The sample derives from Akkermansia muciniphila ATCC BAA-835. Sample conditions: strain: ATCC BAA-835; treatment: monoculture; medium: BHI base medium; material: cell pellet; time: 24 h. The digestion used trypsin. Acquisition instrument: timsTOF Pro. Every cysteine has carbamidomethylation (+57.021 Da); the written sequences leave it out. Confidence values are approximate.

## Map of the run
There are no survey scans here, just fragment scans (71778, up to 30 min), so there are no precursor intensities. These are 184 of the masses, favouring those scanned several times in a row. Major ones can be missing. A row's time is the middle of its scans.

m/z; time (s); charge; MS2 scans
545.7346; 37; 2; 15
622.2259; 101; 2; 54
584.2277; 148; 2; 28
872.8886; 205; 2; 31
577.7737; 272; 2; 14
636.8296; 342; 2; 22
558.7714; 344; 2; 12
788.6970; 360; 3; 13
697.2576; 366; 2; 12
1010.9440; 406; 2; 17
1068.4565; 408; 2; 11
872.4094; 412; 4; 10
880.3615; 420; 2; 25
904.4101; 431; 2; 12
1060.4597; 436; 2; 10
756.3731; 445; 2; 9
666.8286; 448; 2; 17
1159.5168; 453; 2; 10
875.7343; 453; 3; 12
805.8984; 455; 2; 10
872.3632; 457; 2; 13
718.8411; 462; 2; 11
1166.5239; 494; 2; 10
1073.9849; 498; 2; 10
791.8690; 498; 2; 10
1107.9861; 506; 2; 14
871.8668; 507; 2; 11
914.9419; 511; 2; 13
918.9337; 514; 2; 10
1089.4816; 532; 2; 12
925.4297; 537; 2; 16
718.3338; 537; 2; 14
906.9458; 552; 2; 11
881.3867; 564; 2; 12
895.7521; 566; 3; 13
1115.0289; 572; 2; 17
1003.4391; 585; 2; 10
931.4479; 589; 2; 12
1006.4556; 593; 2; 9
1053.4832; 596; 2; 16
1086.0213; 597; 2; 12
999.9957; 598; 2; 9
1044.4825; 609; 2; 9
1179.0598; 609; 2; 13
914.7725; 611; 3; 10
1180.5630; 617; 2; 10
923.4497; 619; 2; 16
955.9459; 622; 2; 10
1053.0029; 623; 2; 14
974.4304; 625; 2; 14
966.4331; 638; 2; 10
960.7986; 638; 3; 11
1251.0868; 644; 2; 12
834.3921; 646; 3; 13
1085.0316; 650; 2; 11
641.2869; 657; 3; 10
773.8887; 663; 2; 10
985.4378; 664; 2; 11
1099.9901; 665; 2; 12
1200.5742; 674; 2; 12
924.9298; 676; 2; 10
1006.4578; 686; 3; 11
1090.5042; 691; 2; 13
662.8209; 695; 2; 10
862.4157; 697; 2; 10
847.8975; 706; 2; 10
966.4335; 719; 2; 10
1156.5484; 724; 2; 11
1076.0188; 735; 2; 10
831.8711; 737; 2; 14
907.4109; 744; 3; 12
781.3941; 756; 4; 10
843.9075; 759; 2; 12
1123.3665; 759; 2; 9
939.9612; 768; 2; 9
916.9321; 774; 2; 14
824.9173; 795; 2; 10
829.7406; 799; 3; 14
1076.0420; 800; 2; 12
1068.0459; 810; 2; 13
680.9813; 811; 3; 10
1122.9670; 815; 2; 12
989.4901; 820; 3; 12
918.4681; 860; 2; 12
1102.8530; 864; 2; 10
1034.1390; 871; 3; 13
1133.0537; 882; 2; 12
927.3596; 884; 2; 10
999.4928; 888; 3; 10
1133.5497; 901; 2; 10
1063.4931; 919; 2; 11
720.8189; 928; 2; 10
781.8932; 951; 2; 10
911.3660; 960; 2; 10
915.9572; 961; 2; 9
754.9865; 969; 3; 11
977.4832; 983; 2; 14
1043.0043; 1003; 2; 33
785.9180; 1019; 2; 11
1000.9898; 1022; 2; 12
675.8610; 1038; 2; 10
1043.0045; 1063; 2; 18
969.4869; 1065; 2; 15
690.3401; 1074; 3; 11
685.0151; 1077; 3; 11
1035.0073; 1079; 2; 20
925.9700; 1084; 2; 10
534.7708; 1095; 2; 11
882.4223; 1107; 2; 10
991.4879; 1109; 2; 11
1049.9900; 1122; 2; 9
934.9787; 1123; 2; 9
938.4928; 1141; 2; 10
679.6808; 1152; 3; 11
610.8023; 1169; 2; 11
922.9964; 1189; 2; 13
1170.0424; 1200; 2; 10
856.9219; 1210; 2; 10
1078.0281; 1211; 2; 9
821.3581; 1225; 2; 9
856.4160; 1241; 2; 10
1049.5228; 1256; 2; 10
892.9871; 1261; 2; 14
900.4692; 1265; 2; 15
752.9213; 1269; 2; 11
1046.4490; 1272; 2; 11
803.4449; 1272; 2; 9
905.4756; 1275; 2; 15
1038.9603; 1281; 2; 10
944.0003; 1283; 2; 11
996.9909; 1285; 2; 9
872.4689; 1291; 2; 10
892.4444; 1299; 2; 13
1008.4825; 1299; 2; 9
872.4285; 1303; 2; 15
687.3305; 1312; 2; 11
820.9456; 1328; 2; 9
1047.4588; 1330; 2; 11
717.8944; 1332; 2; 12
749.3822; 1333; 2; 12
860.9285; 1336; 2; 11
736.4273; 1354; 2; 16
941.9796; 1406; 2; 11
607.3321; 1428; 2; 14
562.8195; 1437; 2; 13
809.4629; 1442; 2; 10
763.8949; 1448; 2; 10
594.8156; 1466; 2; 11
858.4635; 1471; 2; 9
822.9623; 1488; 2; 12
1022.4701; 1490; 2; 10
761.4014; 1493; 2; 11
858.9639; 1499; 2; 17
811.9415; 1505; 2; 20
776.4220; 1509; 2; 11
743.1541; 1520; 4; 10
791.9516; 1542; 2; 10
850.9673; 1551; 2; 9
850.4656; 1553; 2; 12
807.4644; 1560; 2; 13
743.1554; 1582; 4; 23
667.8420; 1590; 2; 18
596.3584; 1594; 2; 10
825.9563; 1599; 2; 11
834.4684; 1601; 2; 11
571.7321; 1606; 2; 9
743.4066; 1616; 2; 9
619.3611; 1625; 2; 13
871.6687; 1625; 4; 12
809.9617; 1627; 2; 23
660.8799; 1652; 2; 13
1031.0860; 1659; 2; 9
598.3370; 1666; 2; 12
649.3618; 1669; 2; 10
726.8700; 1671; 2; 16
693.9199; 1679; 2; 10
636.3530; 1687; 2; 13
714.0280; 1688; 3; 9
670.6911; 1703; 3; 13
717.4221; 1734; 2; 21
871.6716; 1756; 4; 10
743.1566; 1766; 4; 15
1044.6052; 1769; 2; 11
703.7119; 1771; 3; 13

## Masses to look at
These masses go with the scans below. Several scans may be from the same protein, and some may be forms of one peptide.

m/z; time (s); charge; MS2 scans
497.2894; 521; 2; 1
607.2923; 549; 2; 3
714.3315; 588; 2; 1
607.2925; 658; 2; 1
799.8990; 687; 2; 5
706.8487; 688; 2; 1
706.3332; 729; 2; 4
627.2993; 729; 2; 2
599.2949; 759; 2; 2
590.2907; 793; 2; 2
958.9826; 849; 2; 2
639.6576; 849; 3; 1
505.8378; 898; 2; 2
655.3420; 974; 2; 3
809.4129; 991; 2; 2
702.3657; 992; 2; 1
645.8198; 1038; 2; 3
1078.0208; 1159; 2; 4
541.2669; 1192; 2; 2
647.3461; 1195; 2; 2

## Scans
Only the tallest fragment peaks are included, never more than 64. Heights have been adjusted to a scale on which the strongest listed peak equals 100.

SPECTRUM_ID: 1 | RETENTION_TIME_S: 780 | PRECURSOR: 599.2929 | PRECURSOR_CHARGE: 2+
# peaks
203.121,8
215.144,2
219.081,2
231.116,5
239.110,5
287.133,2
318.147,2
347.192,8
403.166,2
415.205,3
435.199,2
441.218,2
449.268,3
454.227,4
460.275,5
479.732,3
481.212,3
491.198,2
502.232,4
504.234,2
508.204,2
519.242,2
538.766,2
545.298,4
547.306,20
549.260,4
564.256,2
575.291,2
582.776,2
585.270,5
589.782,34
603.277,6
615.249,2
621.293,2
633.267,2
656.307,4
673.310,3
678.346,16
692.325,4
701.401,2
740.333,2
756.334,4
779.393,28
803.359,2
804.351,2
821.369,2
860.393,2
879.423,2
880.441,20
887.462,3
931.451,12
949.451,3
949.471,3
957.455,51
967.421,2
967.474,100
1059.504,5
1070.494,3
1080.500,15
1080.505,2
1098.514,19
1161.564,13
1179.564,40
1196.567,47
What each peak is: 347.192 is y3 | 460.275 is y4 | 547.306 is y5 | 678.346 is y6 | 779.393 is y7 | 880.441 is y8 | 967.474 is y9 | 1098.514 is y10 | 231.116 is b2 | 318.147 is b3 | 949.471 is y9-H2O | 1080.505 is y10-H2O | 502.232 is b5-H2O | 633.267 is b6-H2O | 203.121 is a2 | 219.081 is internal MS
Sequence: VMSTTMSIAEK [almost certain]
From: Type II secretion system protein E (Amuc_1586, B2ULL9)

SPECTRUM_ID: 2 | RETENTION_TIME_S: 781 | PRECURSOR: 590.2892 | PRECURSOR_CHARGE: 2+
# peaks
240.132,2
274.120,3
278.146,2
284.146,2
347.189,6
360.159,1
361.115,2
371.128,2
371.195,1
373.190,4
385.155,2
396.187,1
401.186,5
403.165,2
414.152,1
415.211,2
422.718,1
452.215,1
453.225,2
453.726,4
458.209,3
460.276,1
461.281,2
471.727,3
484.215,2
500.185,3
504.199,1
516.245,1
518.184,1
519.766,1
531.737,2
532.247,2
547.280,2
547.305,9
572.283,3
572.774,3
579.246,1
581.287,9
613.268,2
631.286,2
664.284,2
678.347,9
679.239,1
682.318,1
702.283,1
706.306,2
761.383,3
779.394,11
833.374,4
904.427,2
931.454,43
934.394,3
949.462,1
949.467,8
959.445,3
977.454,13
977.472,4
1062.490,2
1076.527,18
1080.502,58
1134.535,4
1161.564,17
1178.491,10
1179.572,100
What each peak is: 347.189 is y3 | 460.276 is y4 | 547.305 is y5 | 678.347 is y6 | 779.394 is y7 | 949.467 is y9 | 1080.502 is y10 | 401.186 is b4 | 833.374 is b8 | 904.427 is b9 | 761.383 is y7-H2O | 422.718 is y8-H2O^2+ | 931.454 is y9-H2O | 1062.490 is y10-H2O | 532.247 is y10-NH3^2+ | 484.215 is b5-H2O | 702.283 is b7-H2O | 373.190 is a4 | 581.287 is precursor-H2O^2+ | 1179.572 is precursor | 403.165 is internal MST[Dehydrated]T
Sequence: VMST[Dehydrated]TMSIAEK [about even]; VMS[Dehydrated]TTMSIAEK [about even]
From: Type II secretion system protein E (Amuc_1586, B2ULL9)

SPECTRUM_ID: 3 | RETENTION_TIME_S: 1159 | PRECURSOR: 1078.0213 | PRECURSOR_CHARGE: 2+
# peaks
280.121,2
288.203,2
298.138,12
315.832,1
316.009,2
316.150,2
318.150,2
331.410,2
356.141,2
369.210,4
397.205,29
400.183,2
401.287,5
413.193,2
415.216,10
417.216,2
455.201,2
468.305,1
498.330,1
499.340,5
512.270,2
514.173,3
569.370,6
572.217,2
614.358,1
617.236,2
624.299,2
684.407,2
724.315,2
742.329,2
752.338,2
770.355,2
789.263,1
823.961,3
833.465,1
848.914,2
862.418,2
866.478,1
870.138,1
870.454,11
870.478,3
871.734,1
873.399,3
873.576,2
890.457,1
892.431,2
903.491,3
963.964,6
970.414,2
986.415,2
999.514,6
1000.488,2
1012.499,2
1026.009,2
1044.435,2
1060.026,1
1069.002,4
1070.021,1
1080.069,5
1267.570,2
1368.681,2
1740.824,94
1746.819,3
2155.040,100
What each peak is: 288.203 is y2 | 401.287 is y3 | 498.330 is y4 | 569.370 is y5 | 684.407 is y6 | 870.478 is y8 | 999.514 is y9 | 1740.824 is y16 | 963.964 is y18^2+ | 316.150 is b3 | 415.216 is b4 | 512.270 is b5 | 770.355 is b7 | 986.415 is b9 | 1368.681 is y13-NH3 | 862.418 is y16-NH3^2+ | 298.138 is b3-H2O | 397.205 is b4-H2O | 752.338 is b7-H2O | 1267.570 is b12-H2O | 1069.002 is precursor-H2O^2+ | 2155.040 is precursor | 356.141 is internal PEE | 572.217 is internal PEETD
Sequence: DLSVPEETDGLEGEDAPIIR [almost certain]
From: Type II secretion system protein E (Amuc_1586, B2ULL9)

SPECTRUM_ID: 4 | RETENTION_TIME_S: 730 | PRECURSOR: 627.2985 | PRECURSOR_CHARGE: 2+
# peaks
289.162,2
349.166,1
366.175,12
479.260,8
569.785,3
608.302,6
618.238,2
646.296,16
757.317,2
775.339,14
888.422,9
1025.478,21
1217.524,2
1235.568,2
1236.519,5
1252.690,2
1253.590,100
What each peak is: 289.162 is y2 | 646.296 is y5 | 775.339 is y6 | 888.422 is y7 | 1025.478 is y8 | 569.785 is y9^2+ | 366.175 is b3 | 479.260 is b4 | 608.302 is b5 | 1253.590 is precursor
Sequence: DIHIEPMENR [almost certain]
From: Type II secretion system protein E (Amuc_1586, B2ULL9)

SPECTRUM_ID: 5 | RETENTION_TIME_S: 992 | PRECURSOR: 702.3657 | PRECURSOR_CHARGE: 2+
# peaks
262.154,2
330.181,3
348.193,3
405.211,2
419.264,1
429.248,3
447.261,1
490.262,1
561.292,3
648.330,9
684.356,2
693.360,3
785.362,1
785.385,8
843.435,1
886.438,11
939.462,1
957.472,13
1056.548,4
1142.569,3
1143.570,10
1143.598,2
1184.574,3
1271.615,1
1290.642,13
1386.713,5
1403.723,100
What each peak is: 262.154 is y2 | 490.262 is y4 | 561.292 is y5 | 648.330 is y6 | 785.385 is y7 | 886.438 is y8 | 957.472 is y9 | 1056.548 is y10 | 1143.570 is y11 | 1290.642 is y12 | 348.193 is b3 | 447.261 is b4 | 843.435 is b8 | 1142.569 is b11 | 939.462 is y9-H2O | 330.181 is b3-H2O | 429.248 is b4-H2O | 419.264 is a4 | 693.360 is precursor-H2O^2+ | 1403.723 is precursor | 405.211 is internal FSVA
Sequence: IFSVATHSAVESR [almost certain]
From: Type II secretion system protein E (Amuc_1586, B2ULL9)

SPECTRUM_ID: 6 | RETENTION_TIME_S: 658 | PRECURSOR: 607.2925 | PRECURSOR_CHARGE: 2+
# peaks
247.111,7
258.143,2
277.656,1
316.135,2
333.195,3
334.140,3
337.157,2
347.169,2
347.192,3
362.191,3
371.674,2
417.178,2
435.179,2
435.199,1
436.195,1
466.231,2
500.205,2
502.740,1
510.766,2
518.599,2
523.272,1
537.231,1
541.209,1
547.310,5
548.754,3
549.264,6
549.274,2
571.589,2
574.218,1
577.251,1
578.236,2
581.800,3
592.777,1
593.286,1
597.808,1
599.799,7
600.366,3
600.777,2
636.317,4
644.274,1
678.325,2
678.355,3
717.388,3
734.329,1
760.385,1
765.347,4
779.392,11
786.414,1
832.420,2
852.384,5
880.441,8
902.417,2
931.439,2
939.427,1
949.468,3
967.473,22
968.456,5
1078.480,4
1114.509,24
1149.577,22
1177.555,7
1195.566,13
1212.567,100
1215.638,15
Relative to scan 1, the neutral mass is about 16.00 Da heavier. Recurring here: that scan's y3, y5, y6, y7, y8 and y9. Moved by the same mass: that scan's b2 to 247.111, b3 to 334.140, y10 to 1114.509.
What each peak is: 347.192 is y3 | 547.310 is y5 | 678.355 is y6 | 779.392 is y7 | 880.441 is y8 | 967.473 is y9 | 1114.509 is y10 | 247.111 is b2 | 334.140 is b3 | 258.143 is y2-H2O | 949.468 is y9-H2O | 548.754 is y10-H2O^2+ | 316.135 is b3-H2O | 417.178 is b4-H2O
Sequence: VM[Oxidation]STTMSIAEK [almost certain]
From: Type II secretion system protein E (Amuc_1586, B2ULL9)

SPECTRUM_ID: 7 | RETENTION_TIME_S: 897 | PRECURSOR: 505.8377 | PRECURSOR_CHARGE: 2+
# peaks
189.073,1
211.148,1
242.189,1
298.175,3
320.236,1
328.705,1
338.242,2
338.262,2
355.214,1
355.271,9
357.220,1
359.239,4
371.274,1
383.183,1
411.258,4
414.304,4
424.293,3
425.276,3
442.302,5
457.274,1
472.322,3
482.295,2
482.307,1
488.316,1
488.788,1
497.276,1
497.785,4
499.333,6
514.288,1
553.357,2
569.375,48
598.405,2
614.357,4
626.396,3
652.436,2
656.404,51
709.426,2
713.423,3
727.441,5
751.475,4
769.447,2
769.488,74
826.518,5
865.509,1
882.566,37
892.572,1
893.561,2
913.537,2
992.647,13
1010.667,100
What each peak is: 359.239 is y3 | 472.322 is y4 | 569.375 is y5 | 656.404 is y6 | 328.705 is y6^2+ | 769.488 is y7 | 882.566 is y8 | 242.189 is b2 | 355.271 is b3 | 442.302 is b4 | 652.436 is b6 | 751.475 is y7-H2O | 338.242 is b3-NH3 | 424.293 is b4-H2O | 425.276 is b4-NH3 | 414.304 is a4 | 1010.667 is precursor | 298.175 is internal LSP | 411.258 is internal LLSP
Sequence: KLLSPIIAR [almost certain]
From: Type II secretion system protein E (Amuc_1586, B2ULL9)

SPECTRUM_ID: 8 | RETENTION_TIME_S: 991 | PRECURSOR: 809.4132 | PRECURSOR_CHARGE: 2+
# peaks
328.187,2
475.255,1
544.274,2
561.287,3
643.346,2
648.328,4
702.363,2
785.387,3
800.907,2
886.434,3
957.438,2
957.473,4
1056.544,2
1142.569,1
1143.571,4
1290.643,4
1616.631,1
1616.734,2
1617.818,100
Against scan 5, the neutral mass is about 214.10 Da heavier. Shared peaks include that scan's y6, y7, y8, y9, y10, y11 and y12.
What each peak is: 648.328 is y6 | 785.387 is y7 | 886.434 is y8 | 957.473 is y9 | 1056.544 is y10 | 1143.571 is y11 | 1290.643 is y12 | 702.363 is y13^2+ | 328.187 is b3 | 475.255 is b4 | 544.274 is b5-H2O | 643.346 is b6-H2O | 800.907 is precursor-NH3^2+ | 1617.818 is precursor
Sequence: DVIFSVATHSAVESR [almost certain]
From: Type II secretion system protein E (Amuc_1586, B2ULL9)

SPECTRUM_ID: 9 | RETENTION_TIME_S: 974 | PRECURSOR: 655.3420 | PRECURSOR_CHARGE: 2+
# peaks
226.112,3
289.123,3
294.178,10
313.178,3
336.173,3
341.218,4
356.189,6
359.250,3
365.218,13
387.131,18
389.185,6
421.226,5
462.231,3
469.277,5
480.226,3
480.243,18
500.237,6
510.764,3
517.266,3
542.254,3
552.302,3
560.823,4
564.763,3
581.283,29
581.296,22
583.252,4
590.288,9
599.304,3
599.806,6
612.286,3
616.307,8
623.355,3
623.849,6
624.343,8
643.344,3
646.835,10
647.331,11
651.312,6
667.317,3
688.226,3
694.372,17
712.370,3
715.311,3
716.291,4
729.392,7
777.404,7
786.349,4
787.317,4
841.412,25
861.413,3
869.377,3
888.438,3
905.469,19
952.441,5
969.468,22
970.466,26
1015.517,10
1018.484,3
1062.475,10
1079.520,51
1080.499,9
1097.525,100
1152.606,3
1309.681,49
What each peak is: 294.178 is y2 | 365.218 is y3 | 480.243 is y4 | 581.296 is y5 | 694.372 is y6 | 841.412 is y7 | 969.468 is y8 | 1097.525 is y9 | 341.218 is b3 | 469.277 is b4 | 616.307 is b5 | 729.392 is b6 | 462.231 is y4-H2O | 905.469 is y8-CH4SO | 952.441 is y8-NH3 | 1079.520 is y9-H2O | 1080.499 is y9-NH3 | 590.288 is y10-NH3^2+ | 712.370 is b6-NH3 | 646.835 is precursor-NH3^2+ | 1309.681 is precursor | 356.189 is internal VQQ | 389.185 is internal QM[Oxidation]L | 647.331 is precursor-NH3^2+ isotope | 970.466 is y8 isotope
Sequence: LVQQM[Oxidation]LTDAFK [almost certain]
From: Type II secretion system protein E (Amuc_1586, B2ULL9)

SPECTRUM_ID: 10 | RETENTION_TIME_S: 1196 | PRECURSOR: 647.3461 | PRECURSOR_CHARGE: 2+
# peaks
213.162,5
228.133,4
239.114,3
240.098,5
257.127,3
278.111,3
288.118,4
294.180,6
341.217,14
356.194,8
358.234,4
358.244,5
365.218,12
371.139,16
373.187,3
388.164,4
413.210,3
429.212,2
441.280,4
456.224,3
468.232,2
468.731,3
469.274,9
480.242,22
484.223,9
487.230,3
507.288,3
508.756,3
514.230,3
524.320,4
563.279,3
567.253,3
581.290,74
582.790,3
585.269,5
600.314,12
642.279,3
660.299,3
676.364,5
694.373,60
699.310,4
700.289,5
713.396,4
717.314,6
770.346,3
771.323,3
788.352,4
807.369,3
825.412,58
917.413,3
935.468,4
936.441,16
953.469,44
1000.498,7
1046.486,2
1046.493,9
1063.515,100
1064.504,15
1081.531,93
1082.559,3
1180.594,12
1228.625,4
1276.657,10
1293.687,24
Against scan 9, the neutral mass is about 15.99 Da lighter. The peaks in common include that scan's b3, b4, y2, y3, y4, y5 and y6. Shifted by that mass: scan 9's b5 to 600.314, b6 to 713.396, y7 to 825.412, y8 to 953.469, y9 to 1081.531.
What each peak is: 294.180 is y2 | 365.218 is y3 | 480.242 is y4 | 581.290 is y5 | 694.373 is y6 | 825.412 is y7 | 413.210 is y7^2+ | 953.469 is y8 | 1081.531 is y9 | 1180.594 is y10 | 341.217 is b3 | 469.274 is b4 | 600.314 is b5 | 713.396 is b6 | 1000.498 is b9 | 563.279 is y5-H2O | 676.364 is y6-H2O | 935.468 is y8-H2O | 936.441 is y8-NH3 | 468.232 is y8-H2O^2+ | 1063.515 is y9-H2O | 1064.504 is y9-NH3 | 441.280 is a4 | 1293.687 is precursor | 228.133 is internal VQ | 288.118 is internal TDA | 356.194 is internal VQQ | 373.187 is internal QML | 388.164 is internal QQM | 487.230 is internal VQQM
Sequence: LVQQMLTDAFK [almost certain]
From: Type II secretion system protein E (Amuc_1586, B2ULL9)

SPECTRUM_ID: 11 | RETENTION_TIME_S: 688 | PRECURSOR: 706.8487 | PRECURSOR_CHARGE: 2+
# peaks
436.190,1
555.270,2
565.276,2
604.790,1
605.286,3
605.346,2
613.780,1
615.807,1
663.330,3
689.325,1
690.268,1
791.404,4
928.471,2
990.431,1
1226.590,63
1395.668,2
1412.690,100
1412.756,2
What each peak is: 605.346 is y5 | 791.404 is y7 | 928.471 is y8 | 565.276 is y10^2+ | 1226.590 is y11 | 663.330 is y12^2+ | 604.790 is y11-H2O^2+ | 605.286 is y11-NH3^2+ | 1412.690 is precursor | 436.190 is internal PSNH
Sequence: SVPSNHGESIVMR [almost certain]
From: Type II secretion system protein E (Amuc_1586, B2ULL9)

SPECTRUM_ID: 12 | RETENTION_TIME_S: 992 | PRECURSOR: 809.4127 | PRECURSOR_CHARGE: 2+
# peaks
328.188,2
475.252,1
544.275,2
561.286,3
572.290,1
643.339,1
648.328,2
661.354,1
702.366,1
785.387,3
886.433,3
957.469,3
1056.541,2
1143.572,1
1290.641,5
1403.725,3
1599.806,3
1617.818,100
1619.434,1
Same precursor as scan 8 and at about the same time. The peaks in common include scan 8's y6, y7, y8, y9, y10, y11, y12 and y13^2+.
What each peak is: 648.328 is y6 | 785.387 is y7 | 886.433 is y8 | 957.469 is y9 | 1056.541 is y10 | 1143.572 is y11 | 572.290 is y11^2+ | 1290.641 is y12 | 1403.725 is y13 | 702.366 is y13^2+ | 328.188 is b3 | 475.252 is b4 | 661.354 is b6 | 544.275 is b5-H2O | 643.339 is b6-H2O | 1617.818 is precursor
Sequence: DVIFSVATHSAVESR [almost certain]
From: Type II secretion system protein E (Amuc_1586, B2ULL9)

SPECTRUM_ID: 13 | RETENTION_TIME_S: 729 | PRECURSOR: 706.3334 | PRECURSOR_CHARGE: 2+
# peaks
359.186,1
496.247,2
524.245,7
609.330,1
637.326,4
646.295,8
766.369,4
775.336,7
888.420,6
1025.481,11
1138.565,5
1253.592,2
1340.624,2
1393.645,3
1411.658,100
Compared with scan 4, this peptide measures about 158.07 Da heavier. Recurring here: that scan's y5, y6, y7 and y8. Moved by the same mass: that scan's b3 to 524.245 (b5 here), b4 to 637.326 (b6 here), b5 to 766.369 (b7 here).
What each peak is: 646.295 is y5 | 775.336 is y6 | 888.420 is y7 | 1025.481 is y8 | 1138.565 is y9 | 1253.592 is y10 | 1340.624 is y11 | 524.245 is b5 | 637.326 is b6 | 766.369 is b7 | 496.247 is a5 | 609.330 is a6 | 1411.658 is precursor
Sequence: ASDIHIEPMENR [almost certain]
From: Type II secretion system protein E (Amuc_1586, B2ULL9)

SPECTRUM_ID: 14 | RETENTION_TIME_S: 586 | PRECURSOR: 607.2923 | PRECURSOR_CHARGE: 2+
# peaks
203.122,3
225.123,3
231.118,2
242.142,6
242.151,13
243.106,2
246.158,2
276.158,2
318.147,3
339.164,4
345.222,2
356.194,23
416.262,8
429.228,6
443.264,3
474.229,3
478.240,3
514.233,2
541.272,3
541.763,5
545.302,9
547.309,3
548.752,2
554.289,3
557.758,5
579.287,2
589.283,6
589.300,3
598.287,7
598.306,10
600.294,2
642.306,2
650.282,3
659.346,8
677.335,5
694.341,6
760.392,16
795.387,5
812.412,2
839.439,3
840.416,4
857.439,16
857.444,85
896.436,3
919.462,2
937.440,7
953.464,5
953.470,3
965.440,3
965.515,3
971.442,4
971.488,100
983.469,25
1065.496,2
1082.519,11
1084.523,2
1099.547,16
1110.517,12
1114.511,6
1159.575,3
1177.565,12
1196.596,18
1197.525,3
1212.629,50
Relative to scan 1, this peptide measures about 16.00 Da heavier. Recurring here: scan 1's b2, b3 and y5. Shifted by that mass: that scan's y6 to 694.341, y7 to 795.387, y8 to 896.436, y9 to 983.469, y10 to 1114.511.
What each peak is: 276.158 is y2 | 547.309 is y5 | 694.341 is y6 | 795.387 is y7 | 896.436 is y8 | 983.469 is y9 | 1114.511 is y10 | 557.758 is y10^2+ | 231.118 is b2 | 318.147 is b3 | 339.164 is y6-NH3^2+ | 548.752 is y10-H2O^2+ | 203.122 is a2 | 598.287 is precursor-H2O^2+
Sequence: VMSTTM[Oxidation]SIAEK [highly likely]
From: Type II secretion system protein E (Amuc_1586, B2ULL9)
Likely also present: LQNPTNEAVAR, 2+, precursor 606.82. Ions: 242.151 is b2 | 246.158 is y2 | 345.222 is y3 | 356.194 is b3 | 416.262 is y4 | 545.302 is y5 | 554.289 is b5 | 659.346 is y6 | 760.392 is y7 | 857.444 is y8 | 971.488 is y9 | 1099.547 is y10

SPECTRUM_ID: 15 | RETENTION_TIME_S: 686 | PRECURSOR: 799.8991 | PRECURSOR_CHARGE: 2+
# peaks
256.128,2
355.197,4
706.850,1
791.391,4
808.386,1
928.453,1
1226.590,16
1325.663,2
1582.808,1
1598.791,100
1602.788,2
What each peak is: 928.453 is y8 | 1226.590 is y11 | 1325.663 is y12 | 706.850 is y13^2+ | 808.386 is b8 | 256.128 is b3-H2O | 355.197 is b4-H2O | 791.391 is precursor-NH3^2+ | 1598.791 is precursor
Sequence: VSSVPSNHGESIVMR [highly likely]
From: Type II secretion system protein E (Amuc_1586, B2ULL9)

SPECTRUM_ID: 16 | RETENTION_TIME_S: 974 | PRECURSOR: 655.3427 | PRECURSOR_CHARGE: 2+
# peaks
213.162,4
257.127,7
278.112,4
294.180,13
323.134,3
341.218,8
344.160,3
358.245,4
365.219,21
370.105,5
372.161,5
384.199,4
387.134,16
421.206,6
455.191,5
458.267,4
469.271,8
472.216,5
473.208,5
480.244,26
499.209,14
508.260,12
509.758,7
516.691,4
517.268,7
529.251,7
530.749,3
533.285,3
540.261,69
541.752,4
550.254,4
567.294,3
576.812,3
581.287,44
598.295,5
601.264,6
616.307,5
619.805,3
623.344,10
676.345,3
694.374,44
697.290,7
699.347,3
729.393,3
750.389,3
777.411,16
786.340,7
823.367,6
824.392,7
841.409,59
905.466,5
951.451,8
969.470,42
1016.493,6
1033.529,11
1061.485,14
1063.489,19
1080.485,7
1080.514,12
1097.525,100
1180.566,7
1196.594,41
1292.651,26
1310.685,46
Same precursor as scan 9 and at about the same time. Recurring here: that scan's y2, y3, y4, y5, y6, y7, y8 and y9.
What each peak is: 294.180 is y2 | 365.219 is y3 | 480.244 is y4 | 581.287 is y5 | 694.374 is y6 | 841.409 is y7 | 421.206 is y7^2+ | 969.470 is y8 | 1097.525 is y9 | 1196.594 is y10 | 213.162 is b2 | 341.218 is b3 | 469.271 is b4 | 616.307 is b5 | 729.393 is b6 | 1016.493 is b9 | 777.411 is y7-CH4SO | 824.392 is y7-NH3 | 905.466 is y8-CH4SO | 951.451 is y8-H2O | 1033.529 is y9-CH4SO | 1080.514 is y9-NH3 | 540.261 is y9-H2O^2+ | 598.295 is b5-H2O | 623.344 is precursor-CH4SO^2+
Sequence: LVQQM[Oxidation]LTDAFK [almost certain]
From: Type II secretion system protein E (Amuc_1586, B2ULL9)

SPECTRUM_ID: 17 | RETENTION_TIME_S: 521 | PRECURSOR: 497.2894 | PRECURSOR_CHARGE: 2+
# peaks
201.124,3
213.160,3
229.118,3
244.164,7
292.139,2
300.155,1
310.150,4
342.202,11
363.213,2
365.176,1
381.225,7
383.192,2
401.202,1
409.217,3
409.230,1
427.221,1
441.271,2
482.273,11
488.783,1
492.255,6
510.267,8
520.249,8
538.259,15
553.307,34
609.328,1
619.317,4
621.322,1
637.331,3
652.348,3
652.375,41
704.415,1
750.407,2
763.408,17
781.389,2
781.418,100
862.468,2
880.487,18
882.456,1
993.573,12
What each peak is: 244.164 is y2 | 381.225 is y3 | 482.273 is y4 | 553.307 is y5 | 652.375 is y6 | 781.418 is y7 | 880.487 is y8 | 213.160 is b2 | 342.202 is b3 | 441.271 is b4 | 750.407 is b7 | 363.213 is y3-H2O | 763.408 is y7-H2O | 862.468 is y8-H2O | 488.783 is precursor-NH3^2+ | 993.573 is precursor | 201.124 is internal VE-CO | 229.118 is internal VE | 292.139 is internal ATH-H2O | 300.155 is internal EVA | 310.150 is internal ATH | 401.202 is internal EVAT | 409.217 is internal VATH
Sequence: LVEVATHPK [almost certain]
From: Type II secretion system protein E (Amuc_1586, B2ULL9)

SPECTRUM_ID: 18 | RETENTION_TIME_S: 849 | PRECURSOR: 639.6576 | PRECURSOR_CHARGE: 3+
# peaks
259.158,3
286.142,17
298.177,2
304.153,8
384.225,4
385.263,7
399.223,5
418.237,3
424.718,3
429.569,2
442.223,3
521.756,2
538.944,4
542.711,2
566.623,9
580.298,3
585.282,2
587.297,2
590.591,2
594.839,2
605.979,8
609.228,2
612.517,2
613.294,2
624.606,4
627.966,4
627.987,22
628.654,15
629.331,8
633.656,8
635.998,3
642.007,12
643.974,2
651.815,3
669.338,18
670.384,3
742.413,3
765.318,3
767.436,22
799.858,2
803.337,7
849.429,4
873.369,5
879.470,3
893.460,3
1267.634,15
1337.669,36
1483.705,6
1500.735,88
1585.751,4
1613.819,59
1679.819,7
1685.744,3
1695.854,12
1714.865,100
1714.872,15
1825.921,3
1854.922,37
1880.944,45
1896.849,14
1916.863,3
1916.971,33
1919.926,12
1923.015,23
What each peak is: 629.331 is y5 | 742.413 is y6 | 879.470 is y7 | 1337.669 is y11 | 669.338 is y11^2+ | 1500.735 is y12 | 1613.819 is y13 | 1714.872 is y14 | 605.979 is y15^3+ | 304.153 is b3 | 580.298 is b5 | 1483.705 is y12-NH3 | 849.429 is y14-NH3^2+ | 286.142 is b3-H2O | 399.223 is b4-H2O | 633.656 is precursor-H2O^3+ | 1916.971 is precursor
Sequence: TTTLYACLNHINRPDK [highly likely]
From: Type II secretion system protein E (Amuc_1586, B2ULL9)

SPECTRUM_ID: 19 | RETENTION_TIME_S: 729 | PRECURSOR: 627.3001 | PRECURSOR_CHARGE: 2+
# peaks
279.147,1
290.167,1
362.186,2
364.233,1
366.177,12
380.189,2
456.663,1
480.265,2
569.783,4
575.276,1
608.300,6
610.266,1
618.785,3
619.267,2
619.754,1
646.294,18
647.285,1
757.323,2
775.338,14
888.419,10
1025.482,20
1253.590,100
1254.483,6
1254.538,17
Same precursor as scan 4 and at about the same time. Shared peaks include that scan's b3, b5, y5, y6, y7, y8 and y9^2+.
What each peak is: 646.294 is y5 | 775.338 is y6 | 888.419 is y7 | 1025.482 is y8 | 569.783 is y9^2+ | 366.177 is b3 | 608.300 is b5 | 757.323 is y6-H2O | 618.785 is precursor-NH3^2+ | 1253.590 is precursor | 364.233 is internal IHI | 380.189 is internal HIE
Sequence: DIHIEPMENR [almost certain]
From: Type II secretion system protein E (Amuc_1586, B2ULL9)

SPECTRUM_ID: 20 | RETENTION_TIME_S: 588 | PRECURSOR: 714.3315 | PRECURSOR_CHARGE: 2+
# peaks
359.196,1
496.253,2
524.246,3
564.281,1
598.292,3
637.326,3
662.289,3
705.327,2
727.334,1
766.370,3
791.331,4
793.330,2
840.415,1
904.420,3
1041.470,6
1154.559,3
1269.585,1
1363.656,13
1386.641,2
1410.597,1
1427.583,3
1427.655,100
Against scan 13, this peptide measures about 16.00 Da heavier. Shared peaks include scan 13's b5, b6 and b7. Moved by the same mass: scan 13's y5 to 662.289, y6 to 791.331, y7 to 904.420, y8 to 1041.470, y9 to 1154.559.
What each peak is: 662.289 is y5 | 791.331 is y6 | 904.420 is y7 | 1041.470 is y8 | 1154.559 is y9 | 1269.585 is y10 | 524.246 is b5 | 637.326 is b6 | 766.370 is b7 | 598.292 is y5-CH4SO | 727.334 is y6-CH4SO | 840.415 is y7-CH4SO | 496.253 is a5 | 705.327 is precursor-H2O^2+ | 1427.655 is precursor
Sequence: ASDIHIEPM[Oxidation]ENR [almost certain]
From: Type II secretion system protein E (Amuc_1586, B2ULL9)

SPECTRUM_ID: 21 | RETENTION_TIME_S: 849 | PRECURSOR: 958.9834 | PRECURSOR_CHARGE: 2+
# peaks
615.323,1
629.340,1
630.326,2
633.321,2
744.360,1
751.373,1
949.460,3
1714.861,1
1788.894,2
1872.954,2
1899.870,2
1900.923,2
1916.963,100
What each peak is: 629.340 is y5 | 1714.861 is y14 | 633.321 is b6-H2O | 1916.963 is precursor
Sequence: TTTLYACLNHINRPDK [about even]
From: Type II secretion system protein E (Amuc_1586, B2ULL9), if the peptide is right

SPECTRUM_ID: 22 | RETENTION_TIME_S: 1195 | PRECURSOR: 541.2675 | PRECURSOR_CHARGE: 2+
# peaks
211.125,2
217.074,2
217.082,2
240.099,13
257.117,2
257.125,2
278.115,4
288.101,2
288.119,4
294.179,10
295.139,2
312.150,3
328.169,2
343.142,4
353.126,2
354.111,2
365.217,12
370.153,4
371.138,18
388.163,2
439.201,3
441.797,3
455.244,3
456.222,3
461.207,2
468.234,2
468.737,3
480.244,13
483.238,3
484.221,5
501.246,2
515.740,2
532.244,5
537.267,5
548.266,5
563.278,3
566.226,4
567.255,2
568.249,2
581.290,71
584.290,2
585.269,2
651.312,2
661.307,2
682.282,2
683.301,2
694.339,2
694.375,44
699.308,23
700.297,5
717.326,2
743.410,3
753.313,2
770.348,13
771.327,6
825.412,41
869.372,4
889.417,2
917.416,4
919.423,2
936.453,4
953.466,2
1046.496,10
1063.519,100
Relative to scan 10, this peptide measures about 212.16 Da lighter. The peaks in common include scan 10's y2, y3, y4, y5, y6, y7 and y8. Moved by the same mass: that scan's b5 to 388.163 (b3 here), b6 to 501.246 (b4 here).
What each peak is: 294.179 is y2 | 365.217 is y3 | 480.244 is y4 | 581.290 is y5 | 694.375 is y6 | 825.412 is y7 | 953.466 is y8 | 257.125 is b2 | 388.163 is b3 | 501.246 is b4 | 717.326 is b6 | 563.278 is y5-H2O | 936.453 is y8-NH3 | 468.234 is y8-H2O^2+ | 240.099 is b2-NH3 | 370.153 is b3-H2O | 371.138 is b3-NH3 | 483.238 is b4-H2O | 484.221 is b4-NH3 | 584.290 is b5-H2O | 585.269 is b5-NH3 | 699.308 is b6-H2O | 700.297 is b6-NH3 | 770.348 is b7-H2O | 771.327 is b7-NH3 | 917.416 is b8-H2O | 217.082 is internal TD | 288.119 is internal TDA | 461.207 is internal MLTD | 468.737 is y8-H2O^2+ isotope
Sequence: QQMLTDAFK [almost certain]
From: Type II secretion system protein E (Amuc_1586, B2ULL9)

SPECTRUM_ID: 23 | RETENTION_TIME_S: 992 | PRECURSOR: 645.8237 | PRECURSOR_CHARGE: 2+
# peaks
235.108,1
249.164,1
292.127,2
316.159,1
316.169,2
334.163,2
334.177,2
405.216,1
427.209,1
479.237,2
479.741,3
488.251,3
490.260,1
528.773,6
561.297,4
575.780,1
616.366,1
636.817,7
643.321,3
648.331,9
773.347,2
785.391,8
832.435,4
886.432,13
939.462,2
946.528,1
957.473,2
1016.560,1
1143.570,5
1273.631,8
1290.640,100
Compared with scan 5, the neutral mass is about 113.08 Da lighter. The peaks in common include that scan's y4, y5, y6, y7, y8, y9 and y11. Shifted by that mass: scan 5's b3 to 235.108 (b2 here), b4 to 334.177 (b3 here).
What each peak is: 490.260 is y4 | 561.297 is y5 | 648.331 is y6 | 785.391 is y7 | 886.432 is y8 | 957.473 is y9 | 479.237 is y9^2+ | 528.773 is y10^2+ | 1143.570 is y11 | 235.108 is b2 | 334.177 is b3 | 405.216 is b4 | 643.321 is b6 | 316.159 is y6-NH3^2+ | 939.462 is y9-H2O | 316.169 is b3-H2O | 488.251 is b5-H2O | 636.817 is precursor-H2O^2+ | 1290.640 is precursor
Sequence: FSVATHSAVESR [almost certain]
From: Type II secretion system protein E (Amuc_1586, B2ULL9)

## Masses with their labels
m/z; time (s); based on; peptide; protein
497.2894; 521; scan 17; LVEVATHPK; Type II secretion system protein E (B2ULL9)
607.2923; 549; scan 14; VMSTTM[Oxidation]SIAEK; Type II secretion system protein E (B2ULL9)
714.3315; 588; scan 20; ASDIHIEPM[Oxidation]ENR; Type II secretion system protein E (B2ULL9)
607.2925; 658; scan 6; VM[Oxidation]STTMSIAEK; Type II secretion system protein E (B2ULL9)
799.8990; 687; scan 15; VSSVPSNHGESIVMR; Type II secretion system protein E (B2ULL9)
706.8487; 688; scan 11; SVPSNHGESIVMR; Type II secretion system protein E (B2ULL9)
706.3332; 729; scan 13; ASDIHIEPMENR; Type II secretion system protein E (B2ULL9)
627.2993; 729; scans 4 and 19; DIHIEPMENR; Type II secretion system protein E (B2ULL9)
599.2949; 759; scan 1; VMSTTMSIAEK; Type II secretion system protein E (B2ULL9)
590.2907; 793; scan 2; VMST[Dehydrated]TMSIAEK (site uncertain); Type II secretion system protein E (B2ULL9)
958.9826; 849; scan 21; TTTLYACLNHINRPDK (uncertain); Type II secretion system protein E (B2ULL9), if the peptide is right
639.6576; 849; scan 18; TTTLYACLNHINRPDK; Type II secretion system protein E (B2ULL9)
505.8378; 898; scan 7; KLLSPIIAR; Type II secretion system protein E (B2ULL9)
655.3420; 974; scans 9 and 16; LVQQM[Oxidation]LTDAFK; Type II secretion system protein E (B2ULL9)
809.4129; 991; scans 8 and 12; DVIFSVATHSAVESR; Type II secretion system protein E (B2ULL9)
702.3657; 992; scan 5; IFSVATHSAVESR; Type II secretion system protein E (B2ULL9)
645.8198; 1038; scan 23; FSVATHSAVESR; Type II secretion system protein E (B2ULL9)
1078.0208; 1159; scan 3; DLSVPEETDGLEGEDAPIIR; Type II secretion system protein E (B2ULL9)
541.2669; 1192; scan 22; QQMLTDAFK; Type II secretion system protein E (B2ULL9)
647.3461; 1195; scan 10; LVQQMLTDAFK; Type II secretion system protein E (B2ULL9)

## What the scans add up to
- Scans 1, 2, 3, 4, 5, 6, 7, 8, 9, 10, 11, 12, 13, 14, 15, 16, 17, 18, 19, 20, 22 and 23: 14 peptides of Type II secretion system protein E (Amuc_1586, B2ULL9). These scans cover residues 122-136, 143-173, 176-187, 198-215, 218-228, 249-263 and 309-324 of its 546 residues. Scan 21 may belong here too.